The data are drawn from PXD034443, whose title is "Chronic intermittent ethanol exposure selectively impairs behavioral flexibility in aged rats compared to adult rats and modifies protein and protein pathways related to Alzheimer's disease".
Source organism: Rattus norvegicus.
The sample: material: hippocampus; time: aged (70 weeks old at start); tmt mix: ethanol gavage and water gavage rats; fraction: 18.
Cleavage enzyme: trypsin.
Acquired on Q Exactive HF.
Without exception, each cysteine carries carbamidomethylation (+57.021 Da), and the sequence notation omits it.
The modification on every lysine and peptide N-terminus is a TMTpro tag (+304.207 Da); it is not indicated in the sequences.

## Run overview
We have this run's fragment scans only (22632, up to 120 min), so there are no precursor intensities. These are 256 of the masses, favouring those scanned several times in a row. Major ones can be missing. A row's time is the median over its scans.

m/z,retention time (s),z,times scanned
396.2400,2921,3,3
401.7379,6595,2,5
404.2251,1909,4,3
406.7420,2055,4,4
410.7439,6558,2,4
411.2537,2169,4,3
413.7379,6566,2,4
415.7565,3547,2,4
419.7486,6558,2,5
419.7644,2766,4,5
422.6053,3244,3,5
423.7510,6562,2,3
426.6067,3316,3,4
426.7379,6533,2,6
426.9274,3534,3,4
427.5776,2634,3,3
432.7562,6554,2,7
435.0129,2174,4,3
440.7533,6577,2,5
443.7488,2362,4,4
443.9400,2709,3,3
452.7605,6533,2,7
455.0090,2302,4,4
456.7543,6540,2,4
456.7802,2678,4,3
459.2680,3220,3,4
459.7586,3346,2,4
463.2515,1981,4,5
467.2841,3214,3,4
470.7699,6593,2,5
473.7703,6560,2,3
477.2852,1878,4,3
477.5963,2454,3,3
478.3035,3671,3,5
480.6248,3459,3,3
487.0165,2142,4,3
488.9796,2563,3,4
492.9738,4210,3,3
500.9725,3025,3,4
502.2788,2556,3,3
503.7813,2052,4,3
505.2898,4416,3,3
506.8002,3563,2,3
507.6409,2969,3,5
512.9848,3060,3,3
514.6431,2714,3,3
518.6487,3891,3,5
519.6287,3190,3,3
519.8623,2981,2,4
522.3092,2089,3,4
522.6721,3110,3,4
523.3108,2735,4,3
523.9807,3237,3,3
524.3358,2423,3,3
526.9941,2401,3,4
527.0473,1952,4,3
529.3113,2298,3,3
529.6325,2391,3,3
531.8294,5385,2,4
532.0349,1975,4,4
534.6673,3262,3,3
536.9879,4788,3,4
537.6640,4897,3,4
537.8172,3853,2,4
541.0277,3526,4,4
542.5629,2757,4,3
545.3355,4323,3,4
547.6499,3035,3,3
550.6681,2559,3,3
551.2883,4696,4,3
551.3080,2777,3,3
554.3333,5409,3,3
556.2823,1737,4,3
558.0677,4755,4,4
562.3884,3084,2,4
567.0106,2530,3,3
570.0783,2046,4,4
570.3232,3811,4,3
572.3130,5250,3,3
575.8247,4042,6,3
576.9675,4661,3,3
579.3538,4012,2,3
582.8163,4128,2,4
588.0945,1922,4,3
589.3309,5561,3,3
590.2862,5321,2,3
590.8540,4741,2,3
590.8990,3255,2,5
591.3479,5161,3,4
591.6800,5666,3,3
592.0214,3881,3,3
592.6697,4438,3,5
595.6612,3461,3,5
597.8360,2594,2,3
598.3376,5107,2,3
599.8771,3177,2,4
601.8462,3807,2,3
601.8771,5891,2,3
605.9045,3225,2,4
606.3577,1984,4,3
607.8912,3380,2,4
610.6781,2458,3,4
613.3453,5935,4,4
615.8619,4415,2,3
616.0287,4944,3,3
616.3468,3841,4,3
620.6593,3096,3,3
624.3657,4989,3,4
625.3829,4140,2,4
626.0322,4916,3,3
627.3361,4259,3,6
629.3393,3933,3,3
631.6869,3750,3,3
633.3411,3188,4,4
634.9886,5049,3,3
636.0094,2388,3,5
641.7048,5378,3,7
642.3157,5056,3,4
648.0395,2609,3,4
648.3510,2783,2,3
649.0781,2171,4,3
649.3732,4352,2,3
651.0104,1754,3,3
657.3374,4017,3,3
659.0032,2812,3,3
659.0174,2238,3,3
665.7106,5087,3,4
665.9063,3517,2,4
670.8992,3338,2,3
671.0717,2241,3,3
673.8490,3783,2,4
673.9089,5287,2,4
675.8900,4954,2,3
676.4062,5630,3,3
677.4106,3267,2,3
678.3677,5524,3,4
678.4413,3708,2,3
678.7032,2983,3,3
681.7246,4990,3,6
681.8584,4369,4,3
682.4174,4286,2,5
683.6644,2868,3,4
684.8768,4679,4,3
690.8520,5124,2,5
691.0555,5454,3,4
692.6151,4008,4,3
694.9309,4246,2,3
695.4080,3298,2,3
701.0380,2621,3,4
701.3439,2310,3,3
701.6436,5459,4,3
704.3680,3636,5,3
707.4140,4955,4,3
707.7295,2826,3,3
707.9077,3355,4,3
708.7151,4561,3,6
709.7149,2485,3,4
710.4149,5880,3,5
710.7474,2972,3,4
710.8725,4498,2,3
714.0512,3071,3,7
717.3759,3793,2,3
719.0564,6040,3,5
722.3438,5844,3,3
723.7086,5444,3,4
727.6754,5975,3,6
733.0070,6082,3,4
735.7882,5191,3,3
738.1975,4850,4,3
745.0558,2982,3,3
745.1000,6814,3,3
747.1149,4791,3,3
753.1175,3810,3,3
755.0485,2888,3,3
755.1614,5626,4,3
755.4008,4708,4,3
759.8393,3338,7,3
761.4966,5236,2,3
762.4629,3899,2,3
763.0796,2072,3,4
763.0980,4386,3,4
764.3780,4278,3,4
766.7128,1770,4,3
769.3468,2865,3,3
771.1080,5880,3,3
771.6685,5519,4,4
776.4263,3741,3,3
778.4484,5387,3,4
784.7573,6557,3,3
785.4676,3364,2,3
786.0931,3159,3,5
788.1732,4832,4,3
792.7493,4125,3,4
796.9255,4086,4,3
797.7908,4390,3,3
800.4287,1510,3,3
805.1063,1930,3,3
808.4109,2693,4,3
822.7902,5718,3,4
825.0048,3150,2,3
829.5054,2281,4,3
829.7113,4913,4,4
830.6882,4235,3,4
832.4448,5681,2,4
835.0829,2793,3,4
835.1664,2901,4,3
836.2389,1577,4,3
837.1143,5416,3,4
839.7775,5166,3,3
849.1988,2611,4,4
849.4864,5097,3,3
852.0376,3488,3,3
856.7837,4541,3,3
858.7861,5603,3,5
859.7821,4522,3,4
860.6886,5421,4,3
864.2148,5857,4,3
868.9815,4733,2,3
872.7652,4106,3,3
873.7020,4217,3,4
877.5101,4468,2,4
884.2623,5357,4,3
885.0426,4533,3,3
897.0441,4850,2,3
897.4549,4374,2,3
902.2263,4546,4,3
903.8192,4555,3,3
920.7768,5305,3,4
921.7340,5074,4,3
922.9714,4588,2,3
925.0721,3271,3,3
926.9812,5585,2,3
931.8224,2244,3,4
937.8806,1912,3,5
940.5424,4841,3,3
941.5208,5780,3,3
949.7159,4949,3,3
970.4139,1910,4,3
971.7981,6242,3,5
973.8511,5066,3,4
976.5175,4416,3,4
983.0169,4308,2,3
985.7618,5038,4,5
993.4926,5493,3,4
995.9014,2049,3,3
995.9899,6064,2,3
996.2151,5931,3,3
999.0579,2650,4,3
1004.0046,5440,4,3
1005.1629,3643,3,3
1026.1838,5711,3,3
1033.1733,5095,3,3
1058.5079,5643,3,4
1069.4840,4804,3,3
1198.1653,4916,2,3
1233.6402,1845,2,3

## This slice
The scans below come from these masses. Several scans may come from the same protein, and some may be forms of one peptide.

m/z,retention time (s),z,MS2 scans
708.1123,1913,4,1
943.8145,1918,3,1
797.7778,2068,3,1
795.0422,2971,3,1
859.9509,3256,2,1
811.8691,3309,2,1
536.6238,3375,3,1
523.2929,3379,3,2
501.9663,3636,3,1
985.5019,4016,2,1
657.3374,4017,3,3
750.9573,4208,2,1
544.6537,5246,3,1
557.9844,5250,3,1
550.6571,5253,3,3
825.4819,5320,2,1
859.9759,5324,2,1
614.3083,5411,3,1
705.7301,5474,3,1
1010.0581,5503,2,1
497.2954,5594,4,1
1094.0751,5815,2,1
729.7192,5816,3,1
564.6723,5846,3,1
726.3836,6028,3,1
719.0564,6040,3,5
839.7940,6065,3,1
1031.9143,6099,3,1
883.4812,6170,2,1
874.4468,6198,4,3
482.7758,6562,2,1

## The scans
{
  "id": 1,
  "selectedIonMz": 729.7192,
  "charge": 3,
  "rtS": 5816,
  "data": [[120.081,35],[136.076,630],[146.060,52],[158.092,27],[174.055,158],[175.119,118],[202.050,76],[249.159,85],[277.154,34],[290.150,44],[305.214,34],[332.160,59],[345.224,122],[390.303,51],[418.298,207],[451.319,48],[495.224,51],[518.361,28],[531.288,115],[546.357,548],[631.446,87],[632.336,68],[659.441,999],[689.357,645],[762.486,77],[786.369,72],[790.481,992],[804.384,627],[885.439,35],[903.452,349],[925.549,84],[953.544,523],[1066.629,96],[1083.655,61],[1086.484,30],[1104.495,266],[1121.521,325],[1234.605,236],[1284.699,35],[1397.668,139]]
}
Marked peaks: 175.119 (y1) | 345.224 (y3) | 531.288 (y5) | 632.336 (y6) | 689.357 (y7) | 804.384 (y8) | 903.452 (y9) | 1121.521 (y10) | 1234.605 (y11) | 1397.668 (y12) | 418.298 (b1) | 546.357 (b2) | 659.441 (b3) | 790.481 (b4) | 953.544 (b5) | 1066.629 (b6) | 1284.699 (b7) | 158.092 (y1-NH3) | 786.369 (y8-H2O) | 1104.495 (y10-NH3) | 390.303 (a1) | 518.361 (a2) | 631.446 (a3) | 762.486 (a4) | 925.549 (a5) | 249.159 (int(YI-CO)) | 277.154 (int(YI)) | 332.160 (int(IW[Dioxidation])) | 495.224 (int(YIW[Dioxidation])) | 136.076 (imm. Y) | 305.214 (whole tag)
Candidates, best first:
1) IQLMYIW[Dioxidation]VDGTGEGLR | probable, 90%

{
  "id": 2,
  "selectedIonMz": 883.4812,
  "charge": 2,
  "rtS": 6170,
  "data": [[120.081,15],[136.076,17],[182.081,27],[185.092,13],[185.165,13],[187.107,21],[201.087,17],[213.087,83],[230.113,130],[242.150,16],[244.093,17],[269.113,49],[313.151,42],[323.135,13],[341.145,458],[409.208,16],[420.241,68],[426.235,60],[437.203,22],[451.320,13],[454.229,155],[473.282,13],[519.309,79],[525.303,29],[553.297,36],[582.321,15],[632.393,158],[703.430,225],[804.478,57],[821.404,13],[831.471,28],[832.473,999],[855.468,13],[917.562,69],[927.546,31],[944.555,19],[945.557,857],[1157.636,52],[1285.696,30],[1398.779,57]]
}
Marked peaks: 182.081 (y1) | 269.113 (y2) | 821.404 (y7) | 420.241 (b1) | 519.309 (b2) | 632.393 (b3) | 703.430 (b4) | 832.473 (b5) | 945.557 (b6) | 1157.636 (b8) | 1285.696 (b9) | 1398.779 (b10) | 927.546 (b6-H2O) | 804.478 (a5) | 917.562 (a6) | 185.092 (int(PD-CO)) | 187.107 (int(VS)) | 201.087 (int(AE)) | 213.087 (int(PD)) | 242.150 (int(QL)) | 244.093 (int(DQ)) | 341.145 (int(PDQ)) | 454.229 (int(IPDQ)) | 553.297 (int(PDQLV)) | 136.076 (imm. Y)
Candidates, best first:
1) DVLAEIPDQLVSY | confident, 99%

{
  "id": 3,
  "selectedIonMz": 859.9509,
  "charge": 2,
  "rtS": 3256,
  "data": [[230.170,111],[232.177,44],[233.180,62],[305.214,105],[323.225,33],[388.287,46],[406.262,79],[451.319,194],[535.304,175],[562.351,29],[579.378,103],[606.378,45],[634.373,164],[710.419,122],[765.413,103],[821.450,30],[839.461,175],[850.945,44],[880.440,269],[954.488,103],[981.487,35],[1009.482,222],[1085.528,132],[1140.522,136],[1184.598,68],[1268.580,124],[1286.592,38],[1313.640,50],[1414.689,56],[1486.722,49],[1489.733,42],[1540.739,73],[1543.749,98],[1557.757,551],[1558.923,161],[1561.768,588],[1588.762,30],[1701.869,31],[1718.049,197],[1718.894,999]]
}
Marked peaks: 451.319 (y1) | 579.378 (y2) | 710.419 (y3) | 839.461 (y4) | 954.488 (y5) | 1085.528 (y6) | 1184.598 (y7) | 1313.640 (y8) | 406.262 (b1) | 535.304 (b2) | 634.373 (b3) | 765.413 (b4) | 880.440 (b5) | 1009.482 (b6) | 1140.522 (b7) | 1268.580 (b8) | 562.351 (y2-NH3) | 821.450 (y4-H2O) | 606.378 (a3) | 981.487 (a6) | 850.945 (precursor-H2O 2+) | 1718.894 (precursor) | 305.214 (whole tag)
Candidates, best first:
1) TEVMDEMQK | confident, 99%

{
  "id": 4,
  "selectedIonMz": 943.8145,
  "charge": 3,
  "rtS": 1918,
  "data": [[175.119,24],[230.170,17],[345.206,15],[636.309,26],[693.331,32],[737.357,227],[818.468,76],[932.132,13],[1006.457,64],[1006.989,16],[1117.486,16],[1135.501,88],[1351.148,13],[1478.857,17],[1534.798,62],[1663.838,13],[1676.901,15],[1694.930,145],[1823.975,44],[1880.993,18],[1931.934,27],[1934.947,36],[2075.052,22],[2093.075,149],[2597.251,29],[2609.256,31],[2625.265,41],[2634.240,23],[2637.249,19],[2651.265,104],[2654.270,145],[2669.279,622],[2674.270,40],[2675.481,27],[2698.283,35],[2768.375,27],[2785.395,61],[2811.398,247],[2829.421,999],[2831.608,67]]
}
Marked peaks: 175.119 (y1) | 636.309 (y5) | 737.357 (y6) | 1006.457 (y9) | 1135.501 (y10) | 818.468 (b4) | 1478.857 (b7) | 1694.930 (b9) | 1823.975 (b10) | 1880.993 (b11) | 2093.075 (b13) | 1117.486 (y10-H2O) | 2075.052 (b13-H2O) | 2829.421 (precursor)
Candidates, best first:
1) LREDNNKTDEGPDTPSYNR | probable, 90%

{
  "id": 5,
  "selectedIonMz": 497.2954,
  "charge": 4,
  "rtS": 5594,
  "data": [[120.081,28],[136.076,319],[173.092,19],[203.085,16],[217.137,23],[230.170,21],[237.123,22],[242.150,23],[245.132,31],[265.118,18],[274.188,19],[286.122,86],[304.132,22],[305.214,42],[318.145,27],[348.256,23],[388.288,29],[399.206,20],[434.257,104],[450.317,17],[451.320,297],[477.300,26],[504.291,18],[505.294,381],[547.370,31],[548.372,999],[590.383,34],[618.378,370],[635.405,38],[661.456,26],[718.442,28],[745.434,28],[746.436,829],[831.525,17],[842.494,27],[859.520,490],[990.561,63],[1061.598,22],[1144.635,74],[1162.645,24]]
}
Marked peaks: 451.320 (y1) | 548.372 (y2) | 661.456 (y3) | 434.257 (b1) | 505.294 (b2) | 618.378 (b3) | 746.436 (b4) | 859.520 (b5) | 990.561 (b6) | 1061.598 (b7) | 1162.645 (b8) | 842.494 (b5-NH3) | 1144.635 (b8-H2O) | 477.300 (a2) | 590.383 (a3) | 718.442 (a4) | 831.525 (a5) | 173.092 (int(AT)) | 203.085 (int(MA)) | 217.137 (int(LM-CO)) | 237.123 (int(TY-CO)) | 242.150 (int(LQ)) | 245.132 (int(LM)) | 265.118 (int(TY)) | 286.122 (int(MAT-H2O)) | 304.132 (int(MAT)) | 136.076 (imm. Y) | 305.214 (whole tag)
Candidates, best first:
1) EALQLMATYLPK | confident, 99%

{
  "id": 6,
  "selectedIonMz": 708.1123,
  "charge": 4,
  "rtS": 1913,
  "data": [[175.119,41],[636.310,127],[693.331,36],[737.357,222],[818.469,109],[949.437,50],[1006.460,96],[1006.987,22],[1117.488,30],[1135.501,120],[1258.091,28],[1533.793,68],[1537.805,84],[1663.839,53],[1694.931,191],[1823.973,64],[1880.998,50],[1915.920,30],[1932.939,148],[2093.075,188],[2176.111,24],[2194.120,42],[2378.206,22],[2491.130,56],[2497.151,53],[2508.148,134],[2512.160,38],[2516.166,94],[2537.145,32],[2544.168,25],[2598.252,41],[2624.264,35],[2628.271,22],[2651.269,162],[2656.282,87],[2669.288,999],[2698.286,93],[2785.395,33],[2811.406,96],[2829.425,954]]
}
The same neutral mass as scan 4, in a different charge state and at about the same time. Recurring here: that scan's b10, b11, b13, y1, y5, y6, y9 and y10.
Marked peaks: 175.119 (y1) | 636.310 (y5) | 737.357 (y6) | 949.437 (y8) | 1006.460 (y9) | 1135.501 (y10) | 818.469 (b4) | 1694.931 (b9) | 1823.973 (b10) | 1880.998 (b11) | 2093.075 (b13) | 2194.120 (b14) | 2378.206 (b16) | 1117.488 (y10-H2O) | 2176.111 (b14-H2O) | 2829.425 (precursor)
Candidates, best first:
1) LREDNNKTDEGPDTPSYNR | probable, 90%

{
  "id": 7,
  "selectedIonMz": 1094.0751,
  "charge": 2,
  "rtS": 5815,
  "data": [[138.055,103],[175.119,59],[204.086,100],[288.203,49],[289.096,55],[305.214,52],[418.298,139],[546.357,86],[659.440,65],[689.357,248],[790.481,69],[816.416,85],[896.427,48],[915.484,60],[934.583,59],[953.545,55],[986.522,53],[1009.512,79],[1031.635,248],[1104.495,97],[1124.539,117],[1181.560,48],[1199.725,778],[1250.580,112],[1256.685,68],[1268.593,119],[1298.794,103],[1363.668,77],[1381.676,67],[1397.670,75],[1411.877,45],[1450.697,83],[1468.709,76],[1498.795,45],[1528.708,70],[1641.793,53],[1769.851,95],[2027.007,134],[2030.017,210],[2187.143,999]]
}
The same neutral mass as scan 1, in a different charge state and at about the same time. Shared peaks include scan 1's b1, b2, b3, b4, b5, y1, y7 and y12.
Marked peaks: 175.119 (y1) | 288.203 (y2) | 689.357 (y7) | 1397.670 (y12) | 1528.708 (y13) | 1641.793 (y14) | 1769.851 (y15) | 418.298 (b1) | 546.357 (b2) | 659.440 (b3) | 790.481 (b4) | 953.545 (b5) | 1498.795 (b9) | 1104.495 (y10-NH3) | 2187.143 (precursor) | 305.214 (whole tag)
Candidates, best first:
1) IQLMYIW[Dioxidation]VDGTGEGLR | probable, 85%

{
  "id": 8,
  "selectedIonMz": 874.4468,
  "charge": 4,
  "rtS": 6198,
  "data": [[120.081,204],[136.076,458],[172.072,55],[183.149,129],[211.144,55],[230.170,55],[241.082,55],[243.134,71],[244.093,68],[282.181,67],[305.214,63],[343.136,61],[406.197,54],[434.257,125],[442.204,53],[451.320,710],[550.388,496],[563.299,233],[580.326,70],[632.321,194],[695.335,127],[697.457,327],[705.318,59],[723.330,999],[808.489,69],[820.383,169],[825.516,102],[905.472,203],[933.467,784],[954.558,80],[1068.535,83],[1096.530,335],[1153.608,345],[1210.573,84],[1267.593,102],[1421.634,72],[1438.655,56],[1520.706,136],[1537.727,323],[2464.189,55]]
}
Marked peaks: 451.320 (y1) | 550.388 (y2) | 697.457 (y3) | 825.516 (y4) | 954.558 (y5) | 434.257 (b1) | 563.299 (b2) | 723.330 (b3) | 820.383 (b4) | 933.467 (b5) | 1096.530 (b6) | 1210.573 (b7) | 1267.593 (b8) | 1438.655 (b10) | 1537.727 (b11) | 808.489 (y4-NH3) | 705.318 (b3-H2O) | 1421.634 (b10-NH3) | 1520.706 (b11-NH3) | 695.335 (a3) | 905.472 (a5) | 1068.535 (a6) | 172.072 (int(NG)) | 183.149 (int(PL-CO)) | 211.144 (int(PL)) | 243.134 (int(LE)) | 244.093 (int(NE)) | 343.136 (int(NGGN)) | 406.197 (int(LEY)) | 120.081 (imm. F) | 136.076 (imm. Y) | 305.214 (whole tag)
Candidates, best first:
1) EECPLYNGGNVILEYLNEEEQFVK | confident, 99%

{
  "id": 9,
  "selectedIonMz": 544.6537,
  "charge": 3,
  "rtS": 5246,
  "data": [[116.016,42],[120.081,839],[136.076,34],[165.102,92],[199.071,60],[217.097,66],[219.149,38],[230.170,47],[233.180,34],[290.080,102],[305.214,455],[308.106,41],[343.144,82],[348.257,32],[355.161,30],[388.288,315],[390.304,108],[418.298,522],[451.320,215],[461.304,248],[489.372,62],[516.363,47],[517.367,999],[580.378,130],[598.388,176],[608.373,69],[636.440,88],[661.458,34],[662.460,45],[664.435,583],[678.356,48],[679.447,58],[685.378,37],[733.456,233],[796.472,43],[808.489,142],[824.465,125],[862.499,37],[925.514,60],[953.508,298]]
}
Marked peaks: -
Candidates, best first: none found

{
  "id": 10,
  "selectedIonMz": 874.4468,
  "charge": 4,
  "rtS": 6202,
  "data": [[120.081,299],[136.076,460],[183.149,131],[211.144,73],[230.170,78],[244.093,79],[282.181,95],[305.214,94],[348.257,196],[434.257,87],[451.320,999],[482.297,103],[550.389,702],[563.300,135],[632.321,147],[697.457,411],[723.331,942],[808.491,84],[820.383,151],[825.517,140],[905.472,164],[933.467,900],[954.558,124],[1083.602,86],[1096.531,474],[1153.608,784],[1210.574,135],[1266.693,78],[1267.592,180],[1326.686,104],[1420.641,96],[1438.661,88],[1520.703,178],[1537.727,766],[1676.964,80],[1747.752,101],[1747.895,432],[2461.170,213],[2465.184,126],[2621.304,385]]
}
Same precursor as scan 8 and at about the same time. Shared peaks include that scan's b8, b10, b11, y1, y2, y3, y4 and y5.
Marked peaks: 451.320 (y1) | 550.389 (y2) | 697.457 (y3) | 825.517 (y4) | 954.558 (y5) | 1083.602 (y6) | 1326.686 (y8) | 434.257 (b1) | 563.300 (b2) | 723.331 (b3) | 820.383 (b4) | 933.467 (b5) | 1096.531 (b6) | 1210.574 (b7) | 1267.592 (b8) | 1438.661 (b10) | 1537.727 (b11) | 808.491 (y4-NH3) | 1420.641 (b10-H2O) | 1520.703 (b11-NH3) | 905.472 (a5) | 1747.895 (precursor 2+) | 183.149 (int(PL-CO)) | 211.144 (int(PL)) | 244.093 (int(NE)) | 120.081 (imm. F) | 136.076 (imm. Y) | 305.214 (whole tag)
Candidates, best first:
1) EECPLYNGGNVILEYLNEEEQFVK | confident, 99%

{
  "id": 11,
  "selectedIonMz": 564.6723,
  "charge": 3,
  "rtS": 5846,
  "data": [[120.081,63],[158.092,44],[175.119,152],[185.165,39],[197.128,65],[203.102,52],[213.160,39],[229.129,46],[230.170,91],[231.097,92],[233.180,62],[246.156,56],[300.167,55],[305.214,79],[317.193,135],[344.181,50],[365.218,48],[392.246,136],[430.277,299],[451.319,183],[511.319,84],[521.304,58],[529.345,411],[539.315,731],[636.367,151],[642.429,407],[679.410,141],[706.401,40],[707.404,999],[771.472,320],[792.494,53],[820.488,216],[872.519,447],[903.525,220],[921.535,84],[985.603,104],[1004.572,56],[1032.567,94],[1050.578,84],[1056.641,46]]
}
Marked peaks: 175.119 (y1) | 246.156 (y2) | 317.193 (y3) | 430.277 (y4) | 529.345 (y5) | 642.429 (y6) | 771.472 (y7) | 872.519 (y8) | 985.603 (y9) | 1056.641 (y10) | 392.246 (b1) | 539.315 (b2) | 636.367 (b3) | 707.404 (b4) | 820.488 (b5) | 921.535 (b6) | 1050.578 (b7) | 158.092 (y1-NH3) | 229.129 (y2-NH3) | 300.167 (y3-NH3) | 521.304 (b2-H2O) | 903.525 (b6-H2O) | 1032.567 (b7-H2O) | 511.319 (a2) | 679.410 (a4) | 792.494 (a5) | 185.165 (int(LV-CO)) | 203.102 (int(TE-CO)) | 213.160 (int(LV)) | 231.097 (int(TE)) | 344.181 (int(LTE)) | 120.081 (imm. F) | 305.214 (whole tag)
Candidates, best first:
1) SFPALTELVLAAR | confident, 99%

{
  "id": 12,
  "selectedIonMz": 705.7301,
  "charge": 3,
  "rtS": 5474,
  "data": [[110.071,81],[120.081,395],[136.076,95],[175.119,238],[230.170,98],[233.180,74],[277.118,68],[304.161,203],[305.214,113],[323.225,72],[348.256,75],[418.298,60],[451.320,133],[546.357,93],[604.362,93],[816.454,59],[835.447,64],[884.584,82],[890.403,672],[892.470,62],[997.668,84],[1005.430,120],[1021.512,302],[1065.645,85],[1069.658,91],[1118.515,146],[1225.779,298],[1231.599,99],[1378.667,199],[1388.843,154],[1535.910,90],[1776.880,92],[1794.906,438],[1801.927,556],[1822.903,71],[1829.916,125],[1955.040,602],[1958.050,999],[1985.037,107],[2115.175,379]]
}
Marked peaks: 175.119 (y1) | 304.161 (y2) | 890.403 (y6) | 1005.430 (y7) | 1118.515 (y8) | 1231.599 (y9) | 1378.667 (y10) | 884.584 (b2) | 997.668 (b3) | 1225.779 (b5) | 1388.843 (b6) | 1535.910 (b7) | 2115.175 (precursor) | 120.081 (imm. F) | 136.076 (imm. Y) | 305.214 (whole tag)
Candidates, best first:
1) KFILDYFFEER | confident, 99%

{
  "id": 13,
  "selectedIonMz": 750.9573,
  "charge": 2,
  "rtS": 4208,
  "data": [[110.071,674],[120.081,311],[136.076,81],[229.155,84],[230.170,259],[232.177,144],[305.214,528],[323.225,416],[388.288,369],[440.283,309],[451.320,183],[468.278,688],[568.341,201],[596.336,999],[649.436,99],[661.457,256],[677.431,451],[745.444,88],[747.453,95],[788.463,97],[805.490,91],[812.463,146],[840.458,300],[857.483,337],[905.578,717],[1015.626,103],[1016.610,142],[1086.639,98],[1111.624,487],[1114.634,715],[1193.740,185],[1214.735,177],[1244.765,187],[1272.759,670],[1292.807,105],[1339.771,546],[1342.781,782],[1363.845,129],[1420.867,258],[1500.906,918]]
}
Marked peaks: 229.155 (y2) | 661.457 (y3) | 905.578 (y5) | 468.278 (b1) | 596.336 (b2) | 840.458 (b4) | 1272.759 (b5) | 1016.610 (y6-NH3) | 440.283 (a1) | 568.341 (a2) | 812.463 (a4) | 1244.765 (a5) | 1500.906 (precursor) | 677.431 (int(PFK)) | 805.490 (int(QPFK)) | 120.081 (imm. F) | 136.076 (imm. Y) | 305.214 (whole tag)
Candidates, best first:
1) YQPFKPL | probable, 90%

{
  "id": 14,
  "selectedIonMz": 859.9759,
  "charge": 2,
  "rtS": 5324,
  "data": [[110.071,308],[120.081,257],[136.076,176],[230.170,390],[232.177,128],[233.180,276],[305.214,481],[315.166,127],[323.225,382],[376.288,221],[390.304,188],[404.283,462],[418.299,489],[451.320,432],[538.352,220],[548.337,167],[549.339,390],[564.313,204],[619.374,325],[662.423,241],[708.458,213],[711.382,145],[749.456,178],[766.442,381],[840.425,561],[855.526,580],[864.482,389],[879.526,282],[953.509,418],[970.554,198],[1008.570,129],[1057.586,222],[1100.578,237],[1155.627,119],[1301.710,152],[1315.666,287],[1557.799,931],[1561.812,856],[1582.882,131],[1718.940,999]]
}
Marked peaks: 451.320 (y1) | 548.337 (y2) | 619.374 (y3) | 766.442 (y4) | 879.526 (y5) | 1008.570 (y6) | 1155.627 (y7) | 1315.666 (y8) | 404.283 (b1) | 564.313 (b2) | 711.382 (b3) | 840.425 (b4) | 953.509 (b5) | 1100.578 (b6) | 376.288 (a1) | 1718.940 (precursor) | 120.081 (imm. F) | 305.214 (whole tag)
Candidates, best first:
1) VCFELFAD[Dehydrated]K | probable, 90%

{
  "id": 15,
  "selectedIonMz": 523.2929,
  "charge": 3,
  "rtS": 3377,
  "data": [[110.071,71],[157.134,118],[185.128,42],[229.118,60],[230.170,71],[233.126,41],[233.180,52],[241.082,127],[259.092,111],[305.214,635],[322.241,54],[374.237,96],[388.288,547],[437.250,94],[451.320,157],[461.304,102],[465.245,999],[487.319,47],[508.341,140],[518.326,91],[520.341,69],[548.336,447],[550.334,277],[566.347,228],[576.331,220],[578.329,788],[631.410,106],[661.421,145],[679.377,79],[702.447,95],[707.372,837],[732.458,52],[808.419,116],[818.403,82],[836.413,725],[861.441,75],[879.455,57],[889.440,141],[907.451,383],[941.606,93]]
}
Marked peaks: 451.320 (y1) | 548.336 (y2) | 661.421 (y3) | 732.458 (y4) | 465.245 (b1) | 578.329 (b2) | 707.372 (b3) | 836.413 (b4) | 907.451 (b5) | 818.403 (b4-H2O) | 889.440 (b5-H2O) | 437.250 (a1) | 550.334 (a2) | 679.377 (a3) | 808.419 (a4) | 879.455 (a5) | 157.134 (int(AI-CO)) | 185.128 (int(AI)) | 241.082 (int(EE-H2O)) | 259.092 (int(EE)) | 305.214 (whole tag)
Candidates, best first:
1) CIEEAID[Dehydrated]K | probable, 90%

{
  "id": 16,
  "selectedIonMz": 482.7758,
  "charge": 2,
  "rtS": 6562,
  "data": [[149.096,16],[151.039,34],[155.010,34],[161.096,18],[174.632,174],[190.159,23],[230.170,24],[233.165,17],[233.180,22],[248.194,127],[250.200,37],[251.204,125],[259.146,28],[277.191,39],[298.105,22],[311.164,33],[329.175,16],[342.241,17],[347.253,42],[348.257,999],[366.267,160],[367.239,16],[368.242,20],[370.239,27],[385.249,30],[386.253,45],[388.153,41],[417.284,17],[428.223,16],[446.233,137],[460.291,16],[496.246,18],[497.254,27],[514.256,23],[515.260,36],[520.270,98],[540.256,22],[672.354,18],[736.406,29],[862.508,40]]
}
Marked peaks: -
Candidates, best first: none found

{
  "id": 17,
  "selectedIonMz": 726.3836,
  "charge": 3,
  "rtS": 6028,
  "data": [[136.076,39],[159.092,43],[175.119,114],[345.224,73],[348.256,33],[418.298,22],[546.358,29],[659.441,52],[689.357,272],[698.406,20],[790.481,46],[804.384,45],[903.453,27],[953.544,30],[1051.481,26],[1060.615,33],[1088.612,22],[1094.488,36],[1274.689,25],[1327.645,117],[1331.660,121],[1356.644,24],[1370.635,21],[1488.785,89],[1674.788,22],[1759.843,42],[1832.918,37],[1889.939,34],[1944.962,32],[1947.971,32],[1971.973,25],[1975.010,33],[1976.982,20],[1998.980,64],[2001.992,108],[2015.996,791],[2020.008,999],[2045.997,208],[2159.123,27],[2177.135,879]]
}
Marked peaks: -
Candidates, best first: unknown

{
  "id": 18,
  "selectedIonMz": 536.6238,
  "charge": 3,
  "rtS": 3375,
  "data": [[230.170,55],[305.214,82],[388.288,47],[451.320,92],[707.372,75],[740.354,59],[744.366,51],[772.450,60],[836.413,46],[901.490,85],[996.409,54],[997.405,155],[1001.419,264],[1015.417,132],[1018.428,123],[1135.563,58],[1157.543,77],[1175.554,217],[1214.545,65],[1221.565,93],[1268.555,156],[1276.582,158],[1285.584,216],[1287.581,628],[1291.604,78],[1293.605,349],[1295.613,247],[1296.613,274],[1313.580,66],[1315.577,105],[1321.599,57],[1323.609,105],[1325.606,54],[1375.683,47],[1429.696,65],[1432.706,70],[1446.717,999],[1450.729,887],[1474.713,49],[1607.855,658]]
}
Marked peaks: 451.320 (y1) | 772.450 (y4) | 901.490 (y5) | 707.372 (b3) | 836.413 (b4) | 1157.543 (b7) | 1607.855 (precursor) | 305.214 (whole tag)
Candidates, best first:
1) CIEEAIDK, carrying a sodium ion in place of a proton (+21.982 Da) at an undetermined site | unlikely, 30%

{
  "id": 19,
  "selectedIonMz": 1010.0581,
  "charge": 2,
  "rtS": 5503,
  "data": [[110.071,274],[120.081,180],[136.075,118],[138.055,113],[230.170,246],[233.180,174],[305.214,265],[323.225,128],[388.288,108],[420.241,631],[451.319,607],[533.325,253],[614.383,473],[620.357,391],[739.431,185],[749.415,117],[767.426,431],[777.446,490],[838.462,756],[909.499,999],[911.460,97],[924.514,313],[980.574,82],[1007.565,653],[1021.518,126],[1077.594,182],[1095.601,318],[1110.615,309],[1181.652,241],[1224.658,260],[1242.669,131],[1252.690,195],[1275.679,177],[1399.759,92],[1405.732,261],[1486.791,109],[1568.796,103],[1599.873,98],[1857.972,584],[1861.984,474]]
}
Marked peaks: 451.319 (y1) | 614.383 (y2) | 777.446 (y3) | 924.514 (y4) | 1110.615 (y6) | 1181.652 (y7) | 1252.690 (y8) | 1399.759 (y9) | 1486.791 (y10) | 1599.873 (y11) | 420.241 (b1) | 533.325 (b2) | 620.357 (b3) | 767.426 (b4) | 838.462 (b5) | 909.499 (b6) | 1095.601 (b8) | 1242.669 (b9) | 1405.732 (b10) | 1568.796 (b11) | 749.415 (b4-H2O) | 1077.594 (b8-H2O) | 1224.658 (b9-H2O) | 739.431 (a4) | 120.081 (imm. F) | 136.075 (imm. Y) | 305.214 (whole tag)
Candidates, best first:
1) DLSFAAVSFYYK | confident, 99%

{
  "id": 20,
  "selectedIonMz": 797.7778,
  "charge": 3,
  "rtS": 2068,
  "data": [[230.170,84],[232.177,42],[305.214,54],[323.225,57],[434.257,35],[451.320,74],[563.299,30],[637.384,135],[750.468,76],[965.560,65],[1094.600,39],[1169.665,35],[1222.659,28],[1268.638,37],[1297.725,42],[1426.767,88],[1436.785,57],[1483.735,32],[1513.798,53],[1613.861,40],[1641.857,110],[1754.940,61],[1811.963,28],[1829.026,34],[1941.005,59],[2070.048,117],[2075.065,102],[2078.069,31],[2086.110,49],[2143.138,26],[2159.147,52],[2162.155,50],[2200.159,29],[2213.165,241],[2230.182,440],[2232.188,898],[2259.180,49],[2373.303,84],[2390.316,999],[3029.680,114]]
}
Marked peaks: 451.320 (y1) | 637.384 (y3) | 750.468 (y4) | 965.560 (y6) | 1094.600 (y7) | 1222.659 (y8) | 1829.026 (y11) | 434.257 (b1) | 563.299 (b2) | 1169.665 (b5) | 1297.725 (b6) | 1426.767 (b7) | 1513.798 (b8) | 1641.857 (b9) | 1754.940 (b10) | 1811.963 (b11) | 1941.005 (b12) | 1613.861 (a9) | 305.214 (whole tag)
Candidates, best first:
1) EESSKQESQLGEK | confident, 99%

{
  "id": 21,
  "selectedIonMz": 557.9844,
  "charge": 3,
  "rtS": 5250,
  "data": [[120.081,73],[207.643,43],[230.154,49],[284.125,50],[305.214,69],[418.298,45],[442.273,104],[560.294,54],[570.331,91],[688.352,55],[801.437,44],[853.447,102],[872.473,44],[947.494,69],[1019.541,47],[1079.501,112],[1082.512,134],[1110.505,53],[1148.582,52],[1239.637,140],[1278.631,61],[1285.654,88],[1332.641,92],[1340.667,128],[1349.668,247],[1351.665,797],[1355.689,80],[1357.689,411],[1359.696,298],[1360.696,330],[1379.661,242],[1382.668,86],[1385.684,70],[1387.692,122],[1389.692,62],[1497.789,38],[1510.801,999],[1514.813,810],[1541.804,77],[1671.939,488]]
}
Marked peaks: -
Candidates, best first: no confident match

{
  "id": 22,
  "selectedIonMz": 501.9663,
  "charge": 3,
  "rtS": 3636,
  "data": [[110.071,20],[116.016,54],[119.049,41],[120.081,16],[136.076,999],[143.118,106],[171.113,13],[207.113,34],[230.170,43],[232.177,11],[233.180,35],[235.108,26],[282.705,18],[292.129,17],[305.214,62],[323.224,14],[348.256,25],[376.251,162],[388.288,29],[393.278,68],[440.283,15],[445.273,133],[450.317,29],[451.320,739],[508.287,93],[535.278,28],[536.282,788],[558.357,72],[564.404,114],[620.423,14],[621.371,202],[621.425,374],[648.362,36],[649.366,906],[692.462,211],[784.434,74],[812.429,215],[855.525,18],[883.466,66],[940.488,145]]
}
Marked peaks: 451.320 (y1) | 564.404 (y2) | 282.705 (y2 2+) | 621.425 (y3) | 692.462 (y4) | 855.525 (y5) | 376.251 (b1) | 536.282 (b2) | 649.366 (b3) | 812.429 (b4) | 883.466 (b5) | 940.488 (b6) | 348.256 (a1) | 508.287 (a2) | 621.371 (a3) | 784.434 (a4) | 143.118 (int(GI-CO)) | 171.113 (int(GI)) | 207.113 (int(YA-CO)) | 235.108 (int(YA)) | 292.129 (int(YAG)) | 136.076 (imm. Y) | 305.214 (whole tag)
Candidates, best first:
1) ACLYAGIK | confident, 99%

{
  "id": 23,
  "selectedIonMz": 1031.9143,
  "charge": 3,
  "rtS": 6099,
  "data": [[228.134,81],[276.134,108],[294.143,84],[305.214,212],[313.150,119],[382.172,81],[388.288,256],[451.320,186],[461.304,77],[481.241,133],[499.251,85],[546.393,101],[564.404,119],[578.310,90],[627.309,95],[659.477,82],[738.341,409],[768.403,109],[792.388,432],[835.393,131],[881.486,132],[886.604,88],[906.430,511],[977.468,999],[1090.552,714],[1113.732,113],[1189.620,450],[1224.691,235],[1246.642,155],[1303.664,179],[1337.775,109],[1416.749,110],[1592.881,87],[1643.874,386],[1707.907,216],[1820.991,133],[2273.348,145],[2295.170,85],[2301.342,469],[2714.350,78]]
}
Marked peaks: 294.143 (y2) | 792.388 (y7) | 1224.691 (y8) | 1337.775 (y9) | 578.310 (b3) | 738.341 (b4) | 835.393 (b5) | 906.430 (b6) | 977.468 (b7) | 1090.552 (b8) | 1189.620 (b9) | 1246.642 (b10) | 1303.664 (b11) | 1416.749 (b12) | 1643.874 (b14) | 276.134 (y2-H2O) | 228.134 (int(IN)) | 313.150 (int(PNT)) | 499.251 (int(PNTSV)) | 546.393 (int(LK)) | 627.309 (int(PNTSVQ)) | 659.477 (int(LLK)) | 305.214 (whole tag)
Candidates, best first:
1) SGECPAAIVGGINLLLKPNTSVQF | confident, 99%

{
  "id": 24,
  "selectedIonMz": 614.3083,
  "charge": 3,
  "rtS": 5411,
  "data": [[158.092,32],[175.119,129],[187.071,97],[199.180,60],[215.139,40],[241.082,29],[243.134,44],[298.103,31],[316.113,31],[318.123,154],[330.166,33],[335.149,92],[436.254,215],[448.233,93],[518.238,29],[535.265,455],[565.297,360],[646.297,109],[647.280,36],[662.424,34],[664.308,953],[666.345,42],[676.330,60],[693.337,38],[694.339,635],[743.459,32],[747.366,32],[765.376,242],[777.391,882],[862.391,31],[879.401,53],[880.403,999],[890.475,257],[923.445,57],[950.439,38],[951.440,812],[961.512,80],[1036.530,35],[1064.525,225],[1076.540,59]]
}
Marked peaks: 175.119 (y1) | 335.149 (y2) | 448.233 (y3) | 535.265 (y4) | 664.308 (y5) | 777.391 (y6) | 890.475 (y7) | 961.512 (y8) | 1076.540 (y9) | 436.254 (b1) | 565.297 (b2) | 694.339 (b3) | 765.376 (b4) | 880.403 (b5) | 951.440 (b6) | 1064.525 (b7) | 158.092 (y1-NH3) | 318.123 (y2-NH3) | 518.238 (y4-NH3) | 646.297 (y5-H2O) | 647.280 (y5-NH3) | 676.330 (b3-H2O) | 747.366 (b4-H2O) | 862.391 (b5-H2O) | 666.345 (a3) | 923.445 (a6) | 1036.530 (a7) | 187.071 (int(AD)) | 215.139 (int(IE-CO)) | 243.134 (int(IE)) | 298.103 (int(EAD-H2O)) | 316.113 (int(EAD)) | 330.166 (int(IES))
Candidates, best first:
1) MEEADALIESLCR | confident, 99%

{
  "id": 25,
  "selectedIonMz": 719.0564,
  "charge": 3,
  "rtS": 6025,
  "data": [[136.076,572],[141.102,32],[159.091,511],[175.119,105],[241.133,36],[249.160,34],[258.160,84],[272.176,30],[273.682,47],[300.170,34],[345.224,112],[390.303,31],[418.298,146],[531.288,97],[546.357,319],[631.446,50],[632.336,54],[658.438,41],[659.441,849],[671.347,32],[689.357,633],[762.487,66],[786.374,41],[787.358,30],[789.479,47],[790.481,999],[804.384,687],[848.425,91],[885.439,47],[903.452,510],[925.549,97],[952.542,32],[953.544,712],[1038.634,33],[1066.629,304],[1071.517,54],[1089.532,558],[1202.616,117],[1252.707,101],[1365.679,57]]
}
Against scan 7, this peptide measures about 31.99 Da lighter. Shared peaks include scan 7's b1, b2, b3, b4, b5, y1 and y7. Moved by the same mass: scan 7's y12 to 1365.679.
Marked peaks: 175.119 (y1) | 345.224 (y3) | 531.288 (y5) | 632.336 (y6) | 689.357 (y7) | 804.384 (y8) | 903.452 (y9) | 1089.532 (y10) | 1202.616 (y11) | 1365.679 (y12) | 418.298 (b1) | 546.357 (b2) | 659.441 (b3) | 790.481 (b4) | 953.544 (b5) | 1066.629 (b6) | 1252.707 (b7) | 671.347 (y7-H2O) | 786.374 (y8-H2O) | 787.358 (y8-NH3) | 885.439 (y9-H2O) | 1071.517 (y10-H2O) | 390.303 (a1) | 631.446 (a3) | 762.487 (a4) | 925.549 (a5) | 1038.634 (a6) | 272.176 (int(IW-CO)) | 300.170 (int(IW)) | 136.076 (imm. Y) | 159.091 (imm. W)
Candidates, best first:
1) IQLMYIWVDGTGEGLR | confident, 99%

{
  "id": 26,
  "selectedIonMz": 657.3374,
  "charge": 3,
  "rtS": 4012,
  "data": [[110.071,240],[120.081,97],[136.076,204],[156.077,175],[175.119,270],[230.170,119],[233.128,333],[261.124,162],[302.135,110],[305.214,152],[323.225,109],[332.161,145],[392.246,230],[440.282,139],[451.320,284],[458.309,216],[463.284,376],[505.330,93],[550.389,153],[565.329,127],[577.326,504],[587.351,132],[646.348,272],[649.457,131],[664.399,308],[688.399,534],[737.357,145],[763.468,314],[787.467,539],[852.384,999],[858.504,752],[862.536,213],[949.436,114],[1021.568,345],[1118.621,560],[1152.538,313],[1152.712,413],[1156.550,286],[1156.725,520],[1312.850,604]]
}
Marked peaks: 175.119 (y1) | 458.309 (y4) | 587.351 (y5) | 688.399 (y6) | 787.467 (y7) | 858.504 (y8) | 1021.568 (y9) | 1118.621 (y10) | 392.246 (b1) | 463.284 (b2) | 577.326 (b3) | 737.357 (b4) | 852.384 (b5) | 949.436 (b6) | 233.128 (int(PY-CO)) | 261.124 (int(PY)) | 302.135 (int(TEA)) | 332.161 (int(PYA)) | 136.076 (imm. Y) | 305.214 (whole tag)
Candidates, best first:
1) SANCDPYAVTEAIVR | confident, 99%

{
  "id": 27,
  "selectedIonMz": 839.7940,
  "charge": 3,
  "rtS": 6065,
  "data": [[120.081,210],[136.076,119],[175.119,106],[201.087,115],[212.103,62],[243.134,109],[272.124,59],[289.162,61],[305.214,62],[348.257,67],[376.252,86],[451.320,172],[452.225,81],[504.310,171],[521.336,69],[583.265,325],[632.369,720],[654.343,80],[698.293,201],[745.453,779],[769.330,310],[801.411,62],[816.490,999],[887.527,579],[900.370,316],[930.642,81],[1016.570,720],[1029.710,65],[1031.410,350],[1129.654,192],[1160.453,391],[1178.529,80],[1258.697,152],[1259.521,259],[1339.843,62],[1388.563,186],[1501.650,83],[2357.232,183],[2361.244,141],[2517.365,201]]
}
Marked peaks: 175.119 (y1) | 930.642 (y5) | 1029.710 (y6) | 1339.843 (y8) | 654.343 (b3) | 801.411 (b4) | 1178.529 (b7) | 2517.365 (precursor) | 120.081 (imm. F) | 136.076 (imm. Y) | 305.214 (whole tag)
Candidates, best first:
1) SFDFFDDYFVLLKPR | probable, 90%
Likely also present: AQQLAAELEVEMMADMYNR/3 at m/z 839.74, with 289.162 (y2) | 452.225 (y3) | 504.310 (b2) | 583.265 (y4) | 632.369 (b3) | 698.293 (y5) | 745.453 (b4) | 769.330 (y6) | 816.490 (b5) | 887.527 (b6) | 900.370 (y7) | 1016.570 (b7) | 1031.410 (y8) | 1129.654 (b8) | 1160.453 (y9) | 1258.697 (b9) | 1259.521 (y10) | 1388.563 (y11) | 1501.650 (y12)

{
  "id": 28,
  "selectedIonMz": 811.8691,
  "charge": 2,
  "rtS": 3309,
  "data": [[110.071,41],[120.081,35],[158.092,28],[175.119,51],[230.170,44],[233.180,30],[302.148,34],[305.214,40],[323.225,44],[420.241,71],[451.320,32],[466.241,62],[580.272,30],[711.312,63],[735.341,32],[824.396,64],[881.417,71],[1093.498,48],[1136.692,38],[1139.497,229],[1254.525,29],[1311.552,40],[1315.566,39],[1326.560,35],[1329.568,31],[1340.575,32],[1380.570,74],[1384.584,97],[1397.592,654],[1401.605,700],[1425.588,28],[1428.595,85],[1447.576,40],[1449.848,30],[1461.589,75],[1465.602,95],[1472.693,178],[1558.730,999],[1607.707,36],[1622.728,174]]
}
Marked peaks: 175.119 (y1) | 466.241 (y4) | 420.241 (b1) | 580.272 (b2) | 711.312 (b3) | 824.396 (b4) | 881.417 (b5) | 158.092 (y1-NH3) | 302.148 (y3-NH3) | 735.341 (y7-CH4SO) | 1139.497 (y10-CH4SO) | 1093.498 (b7-CH4SO) | 1622.728 (precursor) | 120.081 (imm. F) | 305.214 (whole tag)
Candidates, best first:
1) DCMLGM[Oxidation]EFSGR | confident, 99%

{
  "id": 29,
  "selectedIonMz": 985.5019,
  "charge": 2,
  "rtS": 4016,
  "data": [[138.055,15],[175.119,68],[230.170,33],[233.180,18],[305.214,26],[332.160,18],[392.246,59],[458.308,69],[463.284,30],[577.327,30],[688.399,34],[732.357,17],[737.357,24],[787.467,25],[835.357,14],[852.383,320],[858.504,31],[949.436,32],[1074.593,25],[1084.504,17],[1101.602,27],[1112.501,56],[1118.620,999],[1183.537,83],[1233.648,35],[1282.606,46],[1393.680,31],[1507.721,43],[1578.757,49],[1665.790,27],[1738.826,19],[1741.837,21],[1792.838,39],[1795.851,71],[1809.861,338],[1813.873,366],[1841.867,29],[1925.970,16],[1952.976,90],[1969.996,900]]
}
The same neutral mass as scan 26, at another charge and at about the same time. Shared peaks include scan 26's b5, b6, y1, y4, y6, y7, y8 and y10.
Marked peaks: 175.119 (y1) | 458.308 (y4) | 688.399 (y6) | 787.467 (y7) | 858.504 (y8) | 1118.620 (y10) | 1233.648 (y11) | 1393.680 (y12) | 1507.721 (y13) | 1578.757 (y14) | 392.246 (b1) | 463.284 (b2) | 577.327 (b3) | 737.357 (b4) | 852.383 (b5) | 949.436 (b6) | 1112.501 (b7) | 1183.537 (b8) | 1282.606 (b9) | 1101.602 (y10-NH3) | 835.357 (b5-NH3) | 1084.504 (a7) | 1969.996 (precursor) | 332.160 (int(PYA)) | 305.214 (whole tag)
Candidates, best first:
1) SANCDPYAVTEAIVR | confident, 99%

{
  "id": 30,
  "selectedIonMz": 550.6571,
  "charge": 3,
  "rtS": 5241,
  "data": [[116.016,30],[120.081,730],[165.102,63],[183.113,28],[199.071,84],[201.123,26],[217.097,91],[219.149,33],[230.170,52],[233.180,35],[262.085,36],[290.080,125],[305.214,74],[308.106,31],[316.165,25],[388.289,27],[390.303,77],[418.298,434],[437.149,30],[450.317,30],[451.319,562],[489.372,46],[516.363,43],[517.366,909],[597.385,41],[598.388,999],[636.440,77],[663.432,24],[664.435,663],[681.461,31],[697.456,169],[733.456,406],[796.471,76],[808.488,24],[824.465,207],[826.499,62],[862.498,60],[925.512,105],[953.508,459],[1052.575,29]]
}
Marked peaks: 451.319 (y1) | 598.388 (y2) | 697.456 (y3) | 826.499 (y4) | 418.298 (b1) | 517.366 (b2) | 664.435 (b3) | 824.465 (b4) | 953.508 (b5) | 1052.575 (b6) | 808.488 (y4-H2O) | 390.303 (a1) | 489.372 (a2) | 636.440 (a3) | 796.471 (a4) | 925.512 (a5) | 262.085 (int(CE-CO)) | 290.080 (int(CE)) | 308.106 (int(FC)) | 437.149 (int(FCE)) | 120.081 (imm. F) | 305.214 (whole tag)
Candidates, best first:
1) LVFCEVFK | confident, 99%

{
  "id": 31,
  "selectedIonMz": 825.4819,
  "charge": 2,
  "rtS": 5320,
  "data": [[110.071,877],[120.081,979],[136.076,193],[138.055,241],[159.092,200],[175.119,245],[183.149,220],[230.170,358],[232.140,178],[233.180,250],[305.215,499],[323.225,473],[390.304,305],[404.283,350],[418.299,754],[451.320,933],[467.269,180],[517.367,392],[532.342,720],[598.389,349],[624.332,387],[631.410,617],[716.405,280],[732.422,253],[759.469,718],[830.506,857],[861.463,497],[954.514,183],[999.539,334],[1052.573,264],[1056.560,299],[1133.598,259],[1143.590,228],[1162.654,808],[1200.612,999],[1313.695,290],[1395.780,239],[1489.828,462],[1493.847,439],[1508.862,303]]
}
Same neutral mass as scan 30, at another charge. Recurring here: that scan's b1, b2, b6, y1 and y2.
Marked peaks: 451.320 (y1) | 598.389 (y2) | 1133.598 (y6) | 418.299 (b1) | 517.367 (b2) | 1052.573 (b6) | 390.304 (a1) | 120.081 (imm. F) | 305.215 (whole tag)
Candidates, best first:
1) LVFCEVFK | confident, 99%

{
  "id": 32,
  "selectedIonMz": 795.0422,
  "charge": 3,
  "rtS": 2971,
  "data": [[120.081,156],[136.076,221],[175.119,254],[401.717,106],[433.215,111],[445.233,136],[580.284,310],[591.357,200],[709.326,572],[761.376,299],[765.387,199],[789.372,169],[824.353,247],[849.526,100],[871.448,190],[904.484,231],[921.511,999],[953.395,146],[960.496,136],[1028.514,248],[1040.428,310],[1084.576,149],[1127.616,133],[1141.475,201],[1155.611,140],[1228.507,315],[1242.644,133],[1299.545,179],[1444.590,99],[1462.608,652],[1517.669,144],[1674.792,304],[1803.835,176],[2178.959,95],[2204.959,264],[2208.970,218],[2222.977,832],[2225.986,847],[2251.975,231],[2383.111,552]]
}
Marked peaks: 175.119 (y1) | 433.215 (y4) | 580.284 (y5) | 709.326 (y6) | 824.353 (y7) | 953.395 (y8) | 1040.428 (y9) | 1141.475 (y10) | 1228.507 (y11) | 1299.545 (y12) | 1462.608 (y13) | 921.511 (b5) | 1084.576 (b6) | 1155.611 (b7) | 1242.644 (b8) | 1674.792 (b12) | 1803.835 (b13) | 1444.590 (y13-H2O) | 591.357 (b2-NH3) | 904.484 (b5-NH3) | 1127.616 (a7) | 789.372 (precursor-NH3 3+) | 2383.111 (precursor) | 120.081 (imm. F) | 136.076 (imm. Y)
Candidates, best first:
1) RFPTDYASTSEDEFGSNR | confident, 99%

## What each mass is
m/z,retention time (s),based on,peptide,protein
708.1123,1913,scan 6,LREDNNKTDEGPDTPSYNR,Cep170
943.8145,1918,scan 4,LREDNNKTDEGPDTPSYNR,Cep170
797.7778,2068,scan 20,EESSKQESQLGEK,Cep170
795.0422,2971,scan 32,RFPTDYASTSEDEFGSNR,Cep170
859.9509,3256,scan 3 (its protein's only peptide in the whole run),TEVMDEMQK,Sik3 (rests on one peptide)
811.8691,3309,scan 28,DCMLGM[Oxidation]EFSGR,Fasn
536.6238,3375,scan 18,"CIEEAIDK and a sodium ion in place of a proton (+21.982 Da), position not fixed by the fragments (only a guess)","Glul, if the peptide is right"
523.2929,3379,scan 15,CIEEAID[Dehydrated]K,Glul
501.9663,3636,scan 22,ACLYAGIK,Glul
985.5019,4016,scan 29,SANCDPYAVTEAIVR,Glul
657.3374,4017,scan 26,SANCDPYAVTEAIVR,Glul
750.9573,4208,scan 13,YQPFKPL,Psmd1
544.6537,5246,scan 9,unknown,-
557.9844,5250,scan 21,unknown,-
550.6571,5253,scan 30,LVFCEVFK,Glul
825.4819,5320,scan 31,LVFCEVFK,Glul
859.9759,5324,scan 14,VCFELFAD[Dehydrated]K,Ppia
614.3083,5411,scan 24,MEEADALIESLCR,Psmd1
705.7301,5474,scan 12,KFILDYFFEER,a variant or close relative of Cpne5
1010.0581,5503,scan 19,DLSFAAVSFYYK,Fasn
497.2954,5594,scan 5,EALQLMATYLPK,Psmd1
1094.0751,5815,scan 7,IQLMYIW[Dioxidation]VDGTGEGLR,Glul
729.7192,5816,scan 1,IQLMYIW[Dioxidation]VDGTGEGLR,Glul
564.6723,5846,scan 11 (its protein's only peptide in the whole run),SFPALTELVLAAR,Cog2 (rests on one peptide)
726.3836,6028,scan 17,unknown,-
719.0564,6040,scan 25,IQLMYIWVDGTGEGLR,Glul
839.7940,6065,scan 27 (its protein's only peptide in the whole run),SFDFFDDYFVLLKPR,Samd9 (rests on one peptide)
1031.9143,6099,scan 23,SGECPAAIVGGINLLLKPNTSVQF,Fasn
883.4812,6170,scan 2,DVLAEIPDQLVSY,Cpne5
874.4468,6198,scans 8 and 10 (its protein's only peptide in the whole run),EECPLYNGGNVILEYLNEEEQFVK,Zfand1 (rests on one peptide)
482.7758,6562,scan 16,unknown,-

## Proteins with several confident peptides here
- Scans 1, 7, 15, 22, 25, 26, 29, 30 and 31: 5 peptides of Glutamine synthetase (Glul, P09606). These scans cover residues 26-41, 96-103, 182-189, 269-276 and 343-357 of its 373 residues. Scan 18 may belong here too.
- Scans 2 and 12: 2 peptides of Copine-5 (Cpne5, A0A8I6A0U5) or of its close relatives.
- Scans 4, 6, 20 and 32: 3 peptides of Centrosomal protein 170 (Cep170, A0A0G2K315). These scans cover residues 832-844, 961-979 and 1284-1301 of its 1650 residues.
- Scans 5, 13 and 24: 3 peptides of 26S proteasome non-ATPase regulatory subunit 1 (Psmd1, O88761). These scans cover residues 418-429, 560-572 and 900-906 of its 953 residues.
- Scans 19, 23 and 28: 3 peptides of Fatty acid synthase (Fasn, P12785). These scans cover residues 177-200, 1590-1600 and 2409-2420 of its 2505 residues.